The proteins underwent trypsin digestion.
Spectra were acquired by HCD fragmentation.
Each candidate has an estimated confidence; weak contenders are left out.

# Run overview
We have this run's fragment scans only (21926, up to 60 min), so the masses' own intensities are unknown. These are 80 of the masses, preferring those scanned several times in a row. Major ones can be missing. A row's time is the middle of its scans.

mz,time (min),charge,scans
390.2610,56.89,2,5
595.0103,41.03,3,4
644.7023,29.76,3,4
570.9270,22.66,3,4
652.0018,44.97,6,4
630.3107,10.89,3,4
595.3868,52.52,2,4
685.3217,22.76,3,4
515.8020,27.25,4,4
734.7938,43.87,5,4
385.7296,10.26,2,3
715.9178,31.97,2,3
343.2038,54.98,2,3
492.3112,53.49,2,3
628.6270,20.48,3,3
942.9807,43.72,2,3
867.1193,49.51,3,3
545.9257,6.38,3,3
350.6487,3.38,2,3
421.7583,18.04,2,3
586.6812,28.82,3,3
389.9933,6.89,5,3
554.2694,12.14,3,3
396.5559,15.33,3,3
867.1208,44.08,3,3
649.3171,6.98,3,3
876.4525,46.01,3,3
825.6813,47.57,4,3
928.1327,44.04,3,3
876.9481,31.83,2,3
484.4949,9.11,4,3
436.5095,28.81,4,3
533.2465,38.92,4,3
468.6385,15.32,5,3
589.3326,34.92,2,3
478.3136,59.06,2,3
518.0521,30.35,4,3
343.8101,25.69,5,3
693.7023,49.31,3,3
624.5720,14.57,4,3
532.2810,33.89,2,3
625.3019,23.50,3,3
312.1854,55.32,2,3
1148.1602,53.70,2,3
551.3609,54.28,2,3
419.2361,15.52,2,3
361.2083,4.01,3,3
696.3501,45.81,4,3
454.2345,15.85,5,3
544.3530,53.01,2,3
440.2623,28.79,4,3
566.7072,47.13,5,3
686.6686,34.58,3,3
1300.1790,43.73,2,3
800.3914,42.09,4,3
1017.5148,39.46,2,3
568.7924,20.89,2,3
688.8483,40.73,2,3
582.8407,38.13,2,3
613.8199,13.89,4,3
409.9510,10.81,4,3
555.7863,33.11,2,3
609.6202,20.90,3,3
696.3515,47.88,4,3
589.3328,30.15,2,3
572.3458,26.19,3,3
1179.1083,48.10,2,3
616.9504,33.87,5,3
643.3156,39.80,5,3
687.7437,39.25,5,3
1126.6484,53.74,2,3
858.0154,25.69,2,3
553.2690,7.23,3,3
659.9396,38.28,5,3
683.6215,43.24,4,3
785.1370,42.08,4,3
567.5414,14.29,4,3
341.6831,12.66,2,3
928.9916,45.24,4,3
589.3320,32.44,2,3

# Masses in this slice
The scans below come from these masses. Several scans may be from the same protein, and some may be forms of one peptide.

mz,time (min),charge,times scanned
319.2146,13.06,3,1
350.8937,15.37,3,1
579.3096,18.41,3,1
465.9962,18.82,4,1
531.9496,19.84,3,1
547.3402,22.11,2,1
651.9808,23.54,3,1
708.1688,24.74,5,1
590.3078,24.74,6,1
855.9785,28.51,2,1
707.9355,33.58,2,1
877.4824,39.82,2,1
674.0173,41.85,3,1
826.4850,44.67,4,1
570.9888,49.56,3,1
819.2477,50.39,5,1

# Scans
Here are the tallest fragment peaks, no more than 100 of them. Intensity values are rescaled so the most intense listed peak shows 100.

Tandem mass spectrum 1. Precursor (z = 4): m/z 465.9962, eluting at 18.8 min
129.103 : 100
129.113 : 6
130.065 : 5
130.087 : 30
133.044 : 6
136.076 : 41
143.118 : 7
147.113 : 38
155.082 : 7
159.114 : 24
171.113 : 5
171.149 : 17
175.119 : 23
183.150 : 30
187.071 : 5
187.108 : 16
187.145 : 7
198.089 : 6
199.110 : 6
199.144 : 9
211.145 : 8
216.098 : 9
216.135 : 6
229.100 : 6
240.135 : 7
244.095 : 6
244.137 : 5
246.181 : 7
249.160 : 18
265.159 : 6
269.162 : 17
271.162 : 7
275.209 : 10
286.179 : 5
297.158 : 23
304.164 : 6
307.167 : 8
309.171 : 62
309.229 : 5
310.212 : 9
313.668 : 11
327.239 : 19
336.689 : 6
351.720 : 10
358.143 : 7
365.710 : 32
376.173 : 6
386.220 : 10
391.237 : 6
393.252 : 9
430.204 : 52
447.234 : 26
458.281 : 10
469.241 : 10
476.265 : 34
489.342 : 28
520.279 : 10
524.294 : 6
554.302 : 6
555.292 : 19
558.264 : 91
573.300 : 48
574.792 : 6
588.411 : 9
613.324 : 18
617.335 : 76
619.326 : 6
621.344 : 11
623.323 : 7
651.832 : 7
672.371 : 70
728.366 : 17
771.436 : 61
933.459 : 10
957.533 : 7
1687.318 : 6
Match: KVVMTGPSKD[Dehydrated]NTPMFVK
Certainty: 20%
Competing matches: KVVMTGPS[Dehydrated]KDNTPMFVK, 10%; KVVMTGPSKDNT[Dehydrated]PMFVK, 5%; something else, 65%
The peaks do not settle the modification site.
Fragment matches (first sequence):
129.10	y1-H2O
130.09	y1-NH3
147.11	y1
211.15	b2-NH3
246.18	y2
271.16	b5-H2O 2+
309.23	b3-H2O
310.21	b3-NH3
327.24	b3
393.25	y3
458.28	b4
524.29	y4
574.79	y10 2+
621.34	y5
623.32	y11 2+
651.83	y12 2+
933.46	y8

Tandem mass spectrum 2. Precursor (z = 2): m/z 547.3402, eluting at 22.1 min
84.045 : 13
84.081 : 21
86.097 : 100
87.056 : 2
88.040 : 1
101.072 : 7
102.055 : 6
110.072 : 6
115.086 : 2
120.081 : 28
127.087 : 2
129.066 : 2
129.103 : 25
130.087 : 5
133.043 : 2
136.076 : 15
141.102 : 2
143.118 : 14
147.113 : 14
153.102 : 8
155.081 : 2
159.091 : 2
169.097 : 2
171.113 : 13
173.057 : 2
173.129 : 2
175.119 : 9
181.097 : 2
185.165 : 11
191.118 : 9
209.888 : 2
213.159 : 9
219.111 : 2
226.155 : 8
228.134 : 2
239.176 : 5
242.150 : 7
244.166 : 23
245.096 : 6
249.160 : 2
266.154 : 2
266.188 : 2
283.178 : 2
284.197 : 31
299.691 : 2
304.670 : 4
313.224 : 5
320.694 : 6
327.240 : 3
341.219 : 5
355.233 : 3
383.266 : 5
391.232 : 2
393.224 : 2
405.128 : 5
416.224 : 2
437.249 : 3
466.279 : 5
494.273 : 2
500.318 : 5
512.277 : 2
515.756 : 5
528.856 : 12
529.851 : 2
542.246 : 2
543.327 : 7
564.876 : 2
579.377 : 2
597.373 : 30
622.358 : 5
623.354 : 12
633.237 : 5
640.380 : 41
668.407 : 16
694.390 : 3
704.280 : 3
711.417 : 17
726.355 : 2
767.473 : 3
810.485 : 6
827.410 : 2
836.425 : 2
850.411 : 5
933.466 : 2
Match: GLIVAPPK[Carbamyl]AGK
Certainty: 90%
Competing matches: -
Fragment matches:
84.08	Imm-K-NH3
86.10	Imm-L/I
101.07	int(AG-CO)
129.07	int(AG)
129.10	y1-H2O
130.09	y1-NH3
141.10	int(AP-CO)
143.12	a2
147.11	y1
153.10	b2-H2O
169.10	int(AP)
171.11	b2
185.17	int(IV-CO)
213.16	int(IV)
266.19	b3-H2O
284.20	b3
320.69	y6 2+
383.27	b4
437.25	int(APPK[Carbamyl])
494.27	int(PPK[Carbamyl]AG)
543.33	y5
623.35	y6-NH3
640.38	y6
694.39	y7-NH3
711.42	y7
810.49	y8

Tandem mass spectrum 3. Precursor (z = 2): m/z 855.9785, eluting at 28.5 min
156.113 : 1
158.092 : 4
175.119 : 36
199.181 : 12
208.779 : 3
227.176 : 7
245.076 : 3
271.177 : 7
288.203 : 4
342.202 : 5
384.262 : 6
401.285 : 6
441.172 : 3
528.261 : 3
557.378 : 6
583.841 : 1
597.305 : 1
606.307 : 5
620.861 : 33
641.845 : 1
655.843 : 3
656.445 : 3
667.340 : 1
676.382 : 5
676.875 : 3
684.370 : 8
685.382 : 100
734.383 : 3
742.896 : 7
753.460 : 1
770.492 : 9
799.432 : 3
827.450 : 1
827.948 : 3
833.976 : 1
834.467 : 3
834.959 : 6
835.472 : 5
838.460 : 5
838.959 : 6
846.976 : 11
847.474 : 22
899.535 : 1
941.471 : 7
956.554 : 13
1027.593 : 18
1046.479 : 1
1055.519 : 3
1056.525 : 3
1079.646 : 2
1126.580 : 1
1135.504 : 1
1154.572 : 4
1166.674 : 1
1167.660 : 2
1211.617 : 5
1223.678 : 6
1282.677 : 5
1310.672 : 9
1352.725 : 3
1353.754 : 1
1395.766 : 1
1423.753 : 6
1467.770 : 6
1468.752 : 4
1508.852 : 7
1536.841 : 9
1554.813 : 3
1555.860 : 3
Match: LLDEGRAGENVGVLLR
Certainty: 99%
Competing matches: -
Fragment matches:
158.09	y1-NH3
175.12	y1
199.18	a2
227.18	b2
245.08	int(DE)
271.18	y2-NH3
288.20	y2
342.20	b3
384.26	y3-NH3
401.29	y3
528.26	b5
557.38	y5
583.84	y11-NH3 2+
597.31	b12-H2O 2+
606.31	b12 2+
620.86	y12 2+
655.84	b13 2+
656.45	y6
667.34	b6-NH3
676.38	y13-H2O 2+
676.88	y13-NH3 2+
684.37	b6
685.38	y13 2+
734.38	y14-NH3 2+
742.90	y14 2+
753.46	y7-NH3
770.49	y7
799.43	y15 2+
846.98	prec-H2O 2+
847.47	prec-NH3 2+
899.54	y8
941.47	b9
956.55	y9
1027.59	y10
1055.52	b10
1056.53	b10 13C
1126.58	a11
1154.57	b11
1166.67	y11-NH3
1211.62	b12
1223.68	y12-NH3
1282.68	a13
1310.67	b13
1352.73	y13-NH3
1395.77	a14
1423.75	b14
1467.77	y14-NH3
1508.85	a15
1536.84	b15

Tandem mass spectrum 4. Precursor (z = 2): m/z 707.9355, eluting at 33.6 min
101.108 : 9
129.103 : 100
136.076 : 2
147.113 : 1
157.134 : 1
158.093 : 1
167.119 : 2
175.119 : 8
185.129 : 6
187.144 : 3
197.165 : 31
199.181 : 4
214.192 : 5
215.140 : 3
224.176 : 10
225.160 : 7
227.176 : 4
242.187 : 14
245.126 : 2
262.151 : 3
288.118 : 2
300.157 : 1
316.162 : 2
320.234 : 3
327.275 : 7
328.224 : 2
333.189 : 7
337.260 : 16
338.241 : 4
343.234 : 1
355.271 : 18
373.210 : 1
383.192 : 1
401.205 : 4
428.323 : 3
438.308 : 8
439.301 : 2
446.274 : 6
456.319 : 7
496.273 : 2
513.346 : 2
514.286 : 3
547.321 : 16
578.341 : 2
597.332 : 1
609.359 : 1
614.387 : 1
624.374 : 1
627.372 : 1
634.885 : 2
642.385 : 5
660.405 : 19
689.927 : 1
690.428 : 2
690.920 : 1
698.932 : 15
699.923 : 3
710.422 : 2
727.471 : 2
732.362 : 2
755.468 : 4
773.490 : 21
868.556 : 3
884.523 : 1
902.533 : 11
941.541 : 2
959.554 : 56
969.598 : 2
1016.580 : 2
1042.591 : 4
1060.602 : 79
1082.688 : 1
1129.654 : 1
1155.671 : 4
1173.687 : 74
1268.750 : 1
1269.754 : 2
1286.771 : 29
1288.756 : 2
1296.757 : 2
Match: KLLTGELLTLASR
Certainty: 99%
Competing matches: -
Fragment matches:
101.11	a1
157.13	int(LA-CO)
158.09	y1-NH3
175.12	y1
185.13	int(LA)
187.14	int(LT-CO)
199.18	int(LL-CO)
214.19	a2
215.14	int(LT)
224.18	b2-H2O
225.16	b2-NH3
227.18	int(LL)
242.19	b2
245.13	y2-NH3
262.15	y2
288.12	int(TGE)
300.16	int(GEL)
316.16	y3-NH3
327.28	a3
328.22	int(LLT)
333.19	y3
337.26	b3-H2O
338.24	b3-NH3
355.27	b3
373.21	int(TLAS)
401.21	int(LTGE)
428.32	a4
438.31	b4-H2O
446.27	y4
456.32	b4
513.35	b5
547.32	y5
578.34	y11-H2O 2+
614.39	a6
624.37	b6-H2O
634.89	y12-H2O 2+
642.39	b6
660.41	y6
698.93	prec-H2O 2+
727.47	a7
755.47	b7
773.49	y7
868.56	b8
884.52	y8-H2O
902.53	y8
941.54	y9-H2O
959.55	y9
969.60	b9
1042.59	y10-H2O
1060.60	y10
1082.69	b10
1155.67	y11-H2O
1173.69	y11
1268.75	y12-H2O
1269.75	y12-NH3
1286.77	y12

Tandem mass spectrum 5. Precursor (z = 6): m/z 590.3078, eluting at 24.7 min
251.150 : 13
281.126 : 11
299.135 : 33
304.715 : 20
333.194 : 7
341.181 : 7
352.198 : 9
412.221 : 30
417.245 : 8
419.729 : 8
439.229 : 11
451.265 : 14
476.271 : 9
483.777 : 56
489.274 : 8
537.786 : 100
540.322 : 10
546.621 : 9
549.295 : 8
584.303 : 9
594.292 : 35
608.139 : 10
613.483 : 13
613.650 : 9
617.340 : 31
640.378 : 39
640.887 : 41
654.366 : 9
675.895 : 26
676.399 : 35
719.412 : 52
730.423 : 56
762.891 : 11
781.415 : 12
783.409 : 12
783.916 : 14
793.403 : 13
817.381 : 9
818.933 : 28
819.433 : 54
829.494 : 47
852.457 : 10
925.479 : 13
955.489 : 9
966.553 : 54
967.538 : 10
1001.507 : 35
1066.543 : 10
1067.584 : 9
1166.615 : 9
Match: NTTIPTKHSQVFSTAEDNQSAVTIHVLQGERK
Certainty: 90%
Competing matches: -
Fragment matches:
251.15	int(IH)
299.14	b3-H2O
352.20	int(TIH)
412.22	b4-H2O
451.27	int(VTIH)
483.78	y8 2+
489.27	y4
540.32	y9 2+
617.34	y5
640.38	y11 2+
675.90	y12 2+
676.40	y12 2+ 13C
719.41	y13 2+
730.42	y6
762.89	b14-H2O 2+
829.49	y7
966.55	y8

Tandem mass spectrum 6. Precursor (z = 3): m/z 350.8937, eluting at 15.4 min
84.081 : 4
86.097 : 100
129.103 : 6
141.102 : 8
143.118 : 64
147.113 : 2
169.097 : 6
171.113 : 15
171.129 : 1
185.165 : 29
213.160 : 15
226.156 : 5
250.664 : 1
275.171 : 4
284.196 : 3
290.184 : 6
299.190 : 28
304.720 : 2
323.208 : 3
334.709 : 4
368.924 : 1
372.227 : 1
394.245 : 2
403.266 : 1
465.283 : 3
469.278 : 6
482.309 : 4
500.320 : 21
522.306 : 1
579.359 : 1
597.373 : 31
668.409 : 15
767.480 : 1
Against scan 2, the neutral mass is about 43.01 Da lighter. Shared peaks include that scan's b2, b3 and y1. Moved by the same mass, divided by the ion's charge: that scan's y5 to 500.32, y6 to 597.37, y6 2+ to 299.19, y7 to 668.41, y8 to 767.48.
Match: GLIVAPPKAGK
Certainty: 99%
Competing matches: -
Fragment matches:
84.08	Imm-K-NH3
86.10	Imm-L/I
129.10	y1-H2O
141.10	int(AP-CO)
143.12	a2
147.11	y1
169.10	int(AP)
171.11	b2
185.17	int(IV-CO)
213.16	int(IV)
226.16	int(PK)
250.66	y5 2+
275.17	y3
284.20	b3
299.19	y6 2+
323.21	int(PPK)
334.71	y7 2+
394.25	int(APPK)
403.27	y4
500.32	y5
597.37	y6
668.41	y7
767.48	y8

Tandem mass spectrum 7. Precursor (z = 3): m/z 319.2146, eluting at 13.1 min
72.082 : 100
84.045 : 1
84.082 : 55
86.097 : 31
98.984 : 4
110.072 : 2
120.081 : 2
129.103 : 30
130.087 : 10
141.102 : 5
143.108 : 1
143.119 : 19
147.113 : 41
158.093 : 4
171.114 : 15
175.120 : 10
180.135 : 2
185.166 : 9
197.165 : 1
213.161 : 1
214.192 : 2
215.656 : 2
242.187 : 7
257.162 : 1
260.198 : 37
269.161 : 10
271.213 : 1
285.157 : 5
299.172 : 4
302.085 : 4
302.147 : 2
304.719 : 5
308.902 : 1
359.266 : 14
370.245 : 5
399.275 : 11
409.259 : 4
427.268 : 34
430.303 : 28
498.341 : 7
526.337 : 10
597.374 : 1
Match: KLAGGVAVIK
Certainty: 99%
Competing matches: -
Fragment matches:
72.08	Imm-V
84.08	Imm-K-NH3
86.10	Imm-L/I
129.10	y1-H2O
130.09	y1-NH3
143.12	int(VA-CO)
147.11	y1
171.11	int(VA)
180.14	y3 2+
185.17	int(VI-CO)
213.16	int(VI)
214.19	a2
215.66	y4 2+
242.19	b2
260.20	y2
285.16	int(AGGV)
299.17	int(LAGG)
359.27	y3
370.25	b4
399.28	a5
409.26	b5-H2O
427.27	b5
430.30	y4
498.34	a6
526.34	b6
597.37	b7

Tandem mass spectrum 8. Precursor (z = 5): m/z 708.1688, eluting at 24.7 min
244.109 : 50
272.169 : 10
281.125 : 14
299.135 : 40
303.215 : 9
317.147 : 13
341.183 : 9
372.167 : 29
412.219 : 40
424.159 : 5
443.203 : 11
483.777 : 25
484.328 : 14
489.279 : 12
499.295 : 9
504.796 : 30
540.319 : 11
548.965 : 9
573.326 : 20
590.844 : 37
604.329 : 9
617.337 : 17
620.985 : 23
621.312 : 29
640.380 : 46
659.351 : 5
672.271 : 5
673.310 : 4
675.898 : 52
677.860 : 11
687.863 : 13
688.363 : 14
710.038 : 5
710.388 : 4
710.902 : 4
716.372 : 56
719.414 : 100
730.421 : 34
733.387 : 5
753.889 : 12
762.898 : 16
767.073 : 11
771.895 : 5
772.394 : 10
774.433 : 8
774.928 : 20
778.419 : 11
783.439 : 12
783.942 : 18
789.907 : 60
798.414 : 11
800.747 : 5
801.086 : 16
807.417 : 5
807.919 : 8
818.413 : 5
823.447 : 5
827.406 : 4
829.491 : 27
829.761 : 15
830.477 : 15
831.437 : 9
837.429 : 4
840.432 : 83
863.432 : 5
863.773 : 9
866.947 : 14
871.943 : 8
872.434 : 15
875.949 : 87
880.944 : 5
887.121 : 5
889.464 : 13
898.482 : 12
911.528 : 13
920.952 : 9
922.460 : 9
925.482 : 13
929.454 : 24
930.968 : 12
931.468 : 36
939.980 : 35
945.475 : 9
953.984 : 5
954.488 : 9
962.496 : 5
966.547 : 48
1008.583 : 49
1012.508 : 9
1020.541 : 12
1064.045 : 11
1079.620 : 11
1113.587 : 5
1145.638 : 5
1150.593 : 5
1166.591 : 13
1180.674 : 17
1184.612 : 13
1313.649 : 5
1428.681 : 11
Same neutral mass as scan 5, at another charge and at about the same time. The peaks in common include that scan's y6, y7, y8, y8 2+, y9 2+, y11 2+, y12 2+ and y13 2+.
Match: NTTIPTKHSQVFSTAEDNQSAVTIHVLQGERK
Certainty: 99%
Competing matches: -
Fragment matches:
299.14	b3-H2O
303.22	y2
317.15	b3
412.22	b4-H2O
483.78	y8 2+
489.28	y4
540.32	y9 2+
590.84	y10 2+
604.33	b11 2+
617.34	y5
640.38	y11 2+
675.90	y12 2+
677.86	b12 2+
710.90	y13-NH3 2+
719.41	y13 2+
730.42	y6
762.90	b14-H2O 2+
771.90	b14 2+
774.43	y14-H2O 2+
774.93	y14-NH3 2+
783.44	y14 2+
783.94	y14 2+ 13C
798.41	b15-H2O 2+
807.42	b15 2+
807.92	b15 2+ 13C
829.49	y7
863.43	b16-NH3 2+
871.94	b16 2+
889.46	y16-NH3 2+
920.95	b17-NH3 2+
929.45	b17 2+
953.98	y17-NH3 2+
954.49	y17-NH3 2+ 13C
962.50	y17 2+
966.55	y8
1079.62	y9
1180.67	y10
1313.65	y24-H2O 2+

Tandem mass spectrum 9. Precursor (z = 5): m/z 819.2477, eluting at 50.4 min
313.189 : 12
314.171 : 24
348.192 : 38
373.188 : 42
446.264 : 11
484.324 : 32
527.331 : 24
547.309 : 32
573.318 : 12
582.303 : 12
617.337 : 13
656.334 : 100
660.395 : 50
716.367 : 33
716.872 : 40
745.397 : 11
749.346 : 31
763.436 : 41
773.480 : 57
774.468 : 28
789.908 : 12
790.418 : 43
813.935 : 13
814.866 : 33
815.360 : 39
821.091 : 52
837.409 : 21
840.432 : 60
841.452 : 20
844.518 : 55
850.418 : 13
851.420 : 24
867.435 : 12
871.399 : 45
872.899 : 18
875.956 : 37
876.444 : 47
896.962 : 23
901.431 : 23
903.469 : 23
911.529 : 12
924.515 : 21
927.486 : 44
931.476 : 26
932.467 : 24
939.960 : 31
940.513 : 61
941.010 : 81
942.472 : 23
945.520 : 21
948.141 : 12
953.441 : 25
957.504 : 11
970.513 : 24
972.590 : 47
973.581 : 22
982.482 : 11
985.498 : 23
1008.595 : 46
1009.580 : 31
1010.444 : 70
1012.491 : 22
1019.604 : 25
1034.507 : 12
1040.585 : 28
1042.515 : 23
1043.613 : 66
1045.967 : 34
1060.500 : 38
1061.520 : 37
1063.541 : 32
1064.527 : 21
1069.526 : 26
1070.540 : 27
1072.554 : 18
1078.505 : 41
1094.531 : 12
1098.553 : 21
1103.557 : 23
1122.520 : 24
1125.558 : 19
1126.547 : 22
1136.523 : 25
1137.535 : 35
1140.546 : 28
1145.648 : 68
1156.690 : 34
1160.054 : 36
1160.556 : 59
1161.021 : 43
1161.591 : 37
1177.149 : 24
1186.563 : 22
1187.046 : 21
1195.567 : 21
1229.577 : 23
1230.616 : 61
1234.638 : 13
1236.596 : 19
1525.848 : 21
Match: EIAQQYQQALAALPFQPLSLPAWPHVHAWHLFIIR picked at isotope +2
Certainty: 30%
Competing matches: something else, 70%
Fragment matches:
314.17	b3
763.44	y12 2+
940.51	y15 2+
941.01	y15 2+ 13C
1040.59	y17 2+
1042.52	b9-H2O
1060.50	b9
1145.65	y19 2+
1525.85	y12

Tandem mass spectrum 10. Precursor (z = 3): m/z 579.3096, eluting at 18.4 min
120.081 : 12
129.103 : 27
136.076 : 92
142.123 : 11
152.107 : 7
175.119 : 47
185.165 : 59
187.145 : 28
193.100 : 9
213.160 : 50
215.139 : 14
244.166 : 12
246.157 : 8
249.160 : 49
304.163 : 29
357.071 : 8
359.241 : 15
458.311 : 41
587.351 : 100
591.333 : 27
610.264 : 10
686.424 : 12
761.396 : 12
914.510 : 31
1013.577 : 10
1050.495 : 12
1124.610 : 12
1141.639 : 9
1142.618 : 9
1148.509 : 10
Match: LTDAGHQVNNVEVIAR
Certainty: 99%
Competing matches: -
Fragment matches:
175.12	y1
185.17	int(VI-CO)
187.15	a2
213.16	int(VI)
215.14	b2
246.16	y2
359.24	y3
458.31	y4
587.35	y5
686.42	y6
761.40	y14 2+
914.51	y8
1013.58	y9
1050.50	b10
1124.61	y10-NH3
1141.64	y10

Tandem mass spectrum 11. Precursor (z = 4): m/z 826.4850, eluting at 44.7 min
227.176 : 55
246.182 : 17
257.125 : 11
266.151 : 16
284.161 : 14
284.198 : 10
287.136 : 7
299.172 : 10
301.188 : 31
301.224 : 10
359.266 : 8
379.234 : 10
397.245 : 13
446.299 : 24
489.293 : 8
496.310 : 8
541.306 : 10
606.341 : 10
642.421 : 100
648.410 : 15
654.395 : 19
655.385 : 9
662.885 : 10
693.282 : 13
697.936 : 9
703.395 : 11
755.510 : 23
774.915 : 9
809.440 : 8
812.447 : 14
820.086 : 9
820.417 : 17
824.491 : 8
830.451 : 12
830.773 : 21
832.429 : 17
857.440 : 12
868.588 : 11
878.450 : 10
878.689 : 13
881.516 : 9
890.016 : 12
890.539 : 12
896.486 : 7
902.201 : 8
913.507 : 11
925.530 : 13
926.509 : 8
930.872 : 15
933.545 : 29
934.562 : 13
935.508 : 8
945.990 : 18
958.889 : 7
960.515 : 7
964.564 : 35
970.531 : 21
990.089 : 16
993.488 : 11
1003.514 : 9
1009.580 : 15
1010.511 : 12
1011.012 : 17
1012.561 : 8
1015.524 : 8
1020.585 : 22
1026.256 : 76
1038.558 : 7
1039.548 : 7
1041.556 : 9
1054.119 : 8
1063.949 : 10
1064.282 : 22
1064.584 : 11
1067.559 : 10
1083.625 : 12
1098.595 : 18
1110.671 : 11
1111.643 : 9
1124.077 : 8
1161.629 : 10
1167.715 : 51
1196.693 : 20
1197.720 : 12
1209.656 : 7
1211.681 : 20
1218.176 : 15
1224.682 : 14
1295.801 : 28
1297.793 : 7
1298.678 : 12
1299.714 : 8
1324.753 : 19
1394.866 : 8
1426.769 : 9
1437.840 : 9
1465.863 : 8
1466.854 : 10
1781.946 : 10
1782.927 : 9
Match: LLGQTSVDRLLQLSQGQAVKGNQLLPVSLVK
Certainty: 99%
Competing matches: -
Fragment matches:
227.18	b2
246.18	y2
257.13	int(GQA)
266.15	int(PVS-H2O)
284.16	int(PVS)
284.20	b3
287.14	int(GQT)
299.17	int(LGQ)
359.27	y3
397.25	int(LPVS)
446.30	y4
496.31	int(PVSLV)
642.42	y6
648.41	y12 2+
662.89	b12 2+
697.94	y13 2+
755.51	y7
812.45	b23 3+
868.59	y8
881.52	y17-NH3 2+
890.02	y17 2+
930.87	y26 3+
933.55	y18 2+
964.56	y27 3+
970.53	b9
990.09	y19 2+
1026.26	y29 3+
1054.12	y20 2+
1063.95	y30 3+
1064.28	y30 3+ 13C
1083.63	b10
1167.72	y11
1196.69	b11
1209.66	b23-NH3 2+
1218.18	b23 2+
1295.80	y12
1324.75	b12
1394.87	y13
1437.84	b13

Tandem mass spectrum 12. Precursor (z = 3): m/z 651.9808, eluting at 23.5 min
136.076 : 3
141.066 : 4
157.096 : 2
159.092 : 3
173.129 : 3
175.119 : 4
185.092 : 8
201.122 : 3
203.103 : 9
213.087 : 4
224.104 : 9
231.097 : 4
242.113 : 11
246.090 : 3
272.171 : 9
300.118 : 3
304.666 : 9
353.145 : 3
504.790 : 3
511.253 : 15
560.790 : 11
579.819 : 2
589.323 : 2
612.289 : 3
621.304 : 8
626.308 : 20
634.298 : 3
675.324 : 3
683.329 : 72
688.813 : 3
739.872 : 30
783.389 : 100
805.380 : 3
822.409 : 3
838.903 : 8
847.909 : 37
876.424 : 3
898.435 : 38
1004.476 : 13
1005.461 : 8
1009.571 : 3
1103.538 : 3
Match: GTTESINMVAQC[Carbamidomethyl]YARPR
Certainty: 99%
Competing matches: -
Fragment matches:
136.08	Imm-Y
141.07	b2-H2O
173.13	int(SI-CO)
175.12	y1
185.09	int(TT-H2O)
201.12	int(SI)
203.10	int(TT)
213.09	int(TE-H2O)
231.10	int(TE)
242.11	b3-H2O
246.09	int(NM)
272.17	y2
511.25	y8 2+
560.79	y9 2+
626.31	y10 2+
683.33	y11 2+
739.87	y12 2+
783.39	y13 2+
805.38	y6-NH3
822.41	y6
838.90	y14-H2O 2+
847.91	y14 2+
898.44	y15 2+
1004.48	b10
1103.54	y9-NH3

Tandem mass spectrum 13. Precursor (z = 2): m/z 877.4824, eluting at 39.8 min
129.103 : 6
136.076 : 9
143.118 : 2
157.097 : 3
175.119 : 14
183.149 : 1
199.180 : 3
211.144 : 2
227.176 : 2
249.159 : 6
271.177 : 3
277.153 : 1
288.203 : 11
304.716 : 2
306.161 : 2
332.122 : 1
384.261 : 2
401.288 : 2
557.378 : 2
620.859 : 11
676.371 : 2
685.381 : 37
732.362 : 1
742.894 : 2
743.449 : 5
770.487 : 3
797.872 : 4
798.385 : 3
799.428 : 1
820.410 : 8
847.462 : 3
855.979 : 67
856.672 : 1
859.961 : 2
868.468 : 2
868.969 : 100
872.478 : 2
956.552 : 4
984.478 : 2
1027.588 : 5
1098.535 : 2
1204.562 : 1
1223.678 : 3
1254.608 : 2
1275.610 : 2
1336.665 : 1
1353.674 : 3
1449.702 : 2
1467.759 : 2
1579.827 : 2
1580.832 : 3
Against scan 3, the neutral mass is about 43.01 Da heavier. Recurring here: scan 3's y3, y5, y7, y9, y10, y12 2+, y13 2+ and y14 2+. Moved by the same mass: that scan's b9 to 984.48, b12 to 1254.61, b13 to 1353.67.
Match: [Carbamyl]-LLDEGRAGENVGVLLR
Certainty: 85%
Competing matches: something else, 15%
Fragment matches:
129.10	a1
157.10	b1
175.12	y1
199.18	int(LL-CO)
227.18	int(LL)
271.18	y2-NH3
288.20	y2
384.26	y3-NH3
401.29	y3
557.38	y5
620.86	y12 2+
676.37	y13-H2O 2+
685.38	y13 2+
742.89	y14 2+
770.49	y7
868.47	prec-H2O 2+
868.97	prec-NH3 2+
956.55	y9
984.48	b9
1027.59	y10
1223.68	y12-NH3
1254.61	b12
1353.67	b13
1467.76	y14-NH3
1580.83	y15-NH3

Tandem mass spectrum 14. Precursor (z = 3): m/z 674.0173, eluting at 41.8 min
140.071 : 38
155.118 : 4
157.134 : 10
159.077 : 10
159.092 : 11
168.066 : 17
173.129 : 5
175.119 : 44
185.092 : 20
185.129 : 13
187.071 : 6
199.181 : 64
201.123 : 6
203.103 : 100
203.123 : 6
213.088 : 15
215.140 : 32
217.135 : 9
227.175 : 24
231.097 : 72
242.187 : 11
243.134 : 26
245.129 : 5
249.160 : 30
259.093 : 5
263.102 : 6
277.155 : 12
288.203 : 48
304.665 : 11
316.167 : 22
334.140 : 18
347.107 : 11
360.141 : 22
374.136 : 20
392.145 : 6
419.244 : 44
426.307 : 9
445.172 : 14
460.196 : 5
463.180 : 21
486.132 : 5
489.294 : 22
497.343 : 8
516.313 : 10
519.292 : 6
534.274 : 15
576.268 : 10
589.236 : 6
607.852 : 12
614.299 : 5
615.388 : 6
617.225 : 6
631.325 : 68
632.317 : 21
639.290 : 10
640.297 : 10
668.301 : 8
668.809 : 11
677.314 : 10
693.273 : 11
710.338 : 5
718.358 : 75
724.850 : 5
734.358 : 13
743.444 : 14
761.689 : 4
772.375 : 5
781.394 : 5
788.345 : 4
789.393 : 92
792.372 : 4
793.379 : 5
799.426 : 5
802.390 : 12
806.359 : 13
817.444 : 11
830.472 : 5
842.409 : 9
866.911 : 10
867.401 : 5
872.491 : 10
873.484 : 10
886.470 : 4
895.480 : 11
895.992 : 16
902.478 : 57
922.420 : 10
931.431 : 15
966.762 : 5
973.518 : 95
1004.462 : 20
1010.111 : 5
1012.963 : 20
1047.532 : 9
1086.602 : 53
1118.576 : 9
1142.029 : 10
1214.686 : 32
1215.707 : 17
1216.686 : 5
Match: TEEFDAIKIALASPDMIR
Certainty: 99%
Competing matches: -
Fragment matches:
157.13	int(AI-CO)
159.08	int(AS)
175.12	y1
185.09	int(SP)
185.13	int(AI)
187.07	int(DA)
203.10	a2
213.09	b2-H2O
231.10	b2
242.19	int(IK)
259.09	int(EE)
263.10	int(FD)
288.20	y2
316.17	y5 2+
334.14	int(FDA)
360.14	b3
374.14	int(EFD-H2O)
392.15	int(EFD)
419.24	y3
426.31	int(AIKI)
463.18	int(EFDA)
534.27	y4
607.85	y11 2+
614.30	y5-NH3
631.33	y5
693.27	b6
718.36	y6
772.38	y7-NH3
788.35	b7-H2O
789.39	y7
806.36	b7
886.47	y16-H2O 2+
895.48	y16 2+
902.48	y8
973.52	y9
1047.53	b9
1086.60	y10
1118.58	b10
1214.69	y11

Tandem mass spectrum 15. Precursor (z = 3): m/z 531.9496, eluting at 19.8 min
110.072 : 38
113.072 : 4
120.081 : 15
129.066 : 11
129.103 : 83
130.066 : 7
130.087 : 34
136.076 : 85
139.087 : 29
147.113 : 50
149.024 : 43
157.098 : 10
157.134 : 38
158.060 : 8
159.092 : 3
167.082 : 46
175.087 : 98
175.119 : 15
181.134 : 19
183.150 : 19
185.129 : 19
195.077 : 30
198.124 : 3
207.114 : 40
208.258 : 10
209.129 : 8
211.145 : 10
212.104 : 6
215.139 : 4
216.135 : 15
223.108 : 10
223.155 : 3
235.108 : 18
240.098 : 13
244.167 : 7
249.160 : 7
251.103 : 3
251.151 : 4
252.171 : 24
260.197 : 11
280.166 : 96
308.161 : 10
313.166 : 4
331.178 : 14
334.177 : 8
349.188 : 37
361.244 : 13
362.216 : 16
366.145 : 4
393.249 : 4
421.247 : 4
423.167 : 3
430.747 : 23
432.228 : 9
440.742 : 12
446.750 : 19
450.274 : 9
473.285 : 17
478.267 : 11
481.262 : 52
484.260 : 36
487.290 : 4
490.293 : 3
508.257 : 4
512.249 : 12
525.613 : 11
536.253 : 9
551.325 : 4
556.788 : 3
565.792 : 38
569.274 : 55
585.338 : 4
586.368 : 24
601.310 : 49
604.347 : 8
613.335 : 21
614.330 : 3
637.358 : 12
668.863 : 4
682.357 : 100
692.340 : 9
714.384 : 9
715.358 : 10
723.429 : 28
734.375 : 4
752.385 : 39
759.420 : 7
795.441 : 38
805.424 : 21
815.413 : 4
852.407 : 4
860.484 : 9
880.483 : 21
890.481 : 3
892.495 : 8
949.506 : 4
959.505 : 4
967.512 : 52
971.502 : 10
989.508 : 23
Match: QQESFIHHIQIGR picked at isotope +1
Certainty: 90%
Competing matches: -
Fragment matches:
110.07	Imm-H
120.08	Imm-F
175.12	y1
240.10	b2-NH3
362.22	y6 2+
430.75	y7 2+
473.29	y4
487.29	y8 2+
525.61	prec-H2O 3+
586.37	y5
604.35	y10 2+
668.86	y11 2+
723.43	y6
852.41	b7-H2O
860.48	y7

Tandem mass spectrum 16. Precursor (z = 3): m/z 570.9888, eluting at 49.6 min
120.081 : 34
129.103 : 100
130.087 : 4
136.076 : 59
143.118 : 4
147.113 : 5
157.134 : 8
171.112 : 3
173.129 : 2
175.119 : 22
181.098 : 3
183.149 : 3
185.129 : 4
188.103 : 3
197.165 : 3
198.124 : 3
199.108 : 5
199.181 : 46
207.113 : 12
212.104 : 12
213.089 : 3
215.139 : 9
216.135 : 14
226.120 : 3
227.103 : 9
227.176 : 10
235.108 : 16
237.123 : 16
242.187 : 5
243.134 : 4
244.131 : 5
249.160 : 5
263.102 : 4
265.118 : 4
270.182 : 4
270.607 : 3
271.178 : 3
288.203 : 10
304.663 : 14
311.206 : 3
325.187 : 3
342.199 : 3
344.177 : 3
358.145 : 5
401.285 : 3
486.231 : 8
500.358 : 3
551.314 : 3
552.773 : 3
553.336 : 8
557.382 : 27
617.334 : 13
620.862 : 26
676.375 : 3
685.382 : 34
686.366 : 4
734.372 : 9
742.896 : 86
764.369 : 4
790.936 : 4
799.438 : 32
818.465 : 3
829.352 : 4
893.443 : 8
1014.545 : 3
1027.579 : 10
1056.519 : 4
Same neutral mass as scan 3, at another charge, but 21 min later. Recurring here: that scan's y2, y3, y5, y10, y12 2+, y13 2+, y14 2+ and y15 2+.
Match: LLDEGRAGENVGVLLR
Certainty: 99%
Competing matches: -
Fragment matches:
175.12	y1
199.18	a2
227.18	b2
270.18	int(GVL)
271.18	y2-NH3
288.20	y2
342.20	b3
401.29	y3
500.36	y4
557.38	y5
620.86	y12 2+
676.38	y13-H2O 2+
685.38	y13 2+
742.90	y14 2+
799.44	y15 2+
1027.58	y10

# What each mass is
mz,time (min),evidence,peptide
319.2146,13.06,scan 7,KLAGGVAVIK
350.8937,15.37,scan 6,GLIVAPPKAGK
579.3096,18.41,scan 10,LTDAGHQVNNVEVIAR
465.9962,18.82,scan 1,KVVMTGPSKD[Dehydrated]NTPMFVK (only a guess)
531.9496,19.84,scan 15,QQESFIHHIQIGR picked at isotope +1
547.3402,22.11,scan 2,GLIVAPPK[Carbamyl]AGK
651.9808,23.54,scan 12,GTTESINMVAQC[Carbamidomethyl]YARPR
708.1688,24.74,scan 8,NTTIPTKHSQVFSTAEDNQSAVTIHVLQGERK
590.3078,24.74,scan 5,NTTIPTKHSQVFSTAEDNQSAVTIHVLQGERK
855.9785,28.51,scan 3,LLDEGRAGENVGVLLR
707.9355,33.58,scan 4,KLLTGELLTLASR
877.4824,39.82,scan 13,[Carbamyl]-LLDEGRAGENVGVLLR
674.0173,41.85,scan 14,TEEFDAIKIALASPDMIR
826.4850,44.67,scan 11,LLGQTSVDRLLQLSQGQAVKGNQLLPVSLVK
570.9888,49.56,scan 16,LLDEGRAGENVGVLLR
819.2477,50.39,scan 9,EIAQQYQQALAALPFQPLSLPAWPHVHAWHLFIIR picked at isotope +2 (only a guess)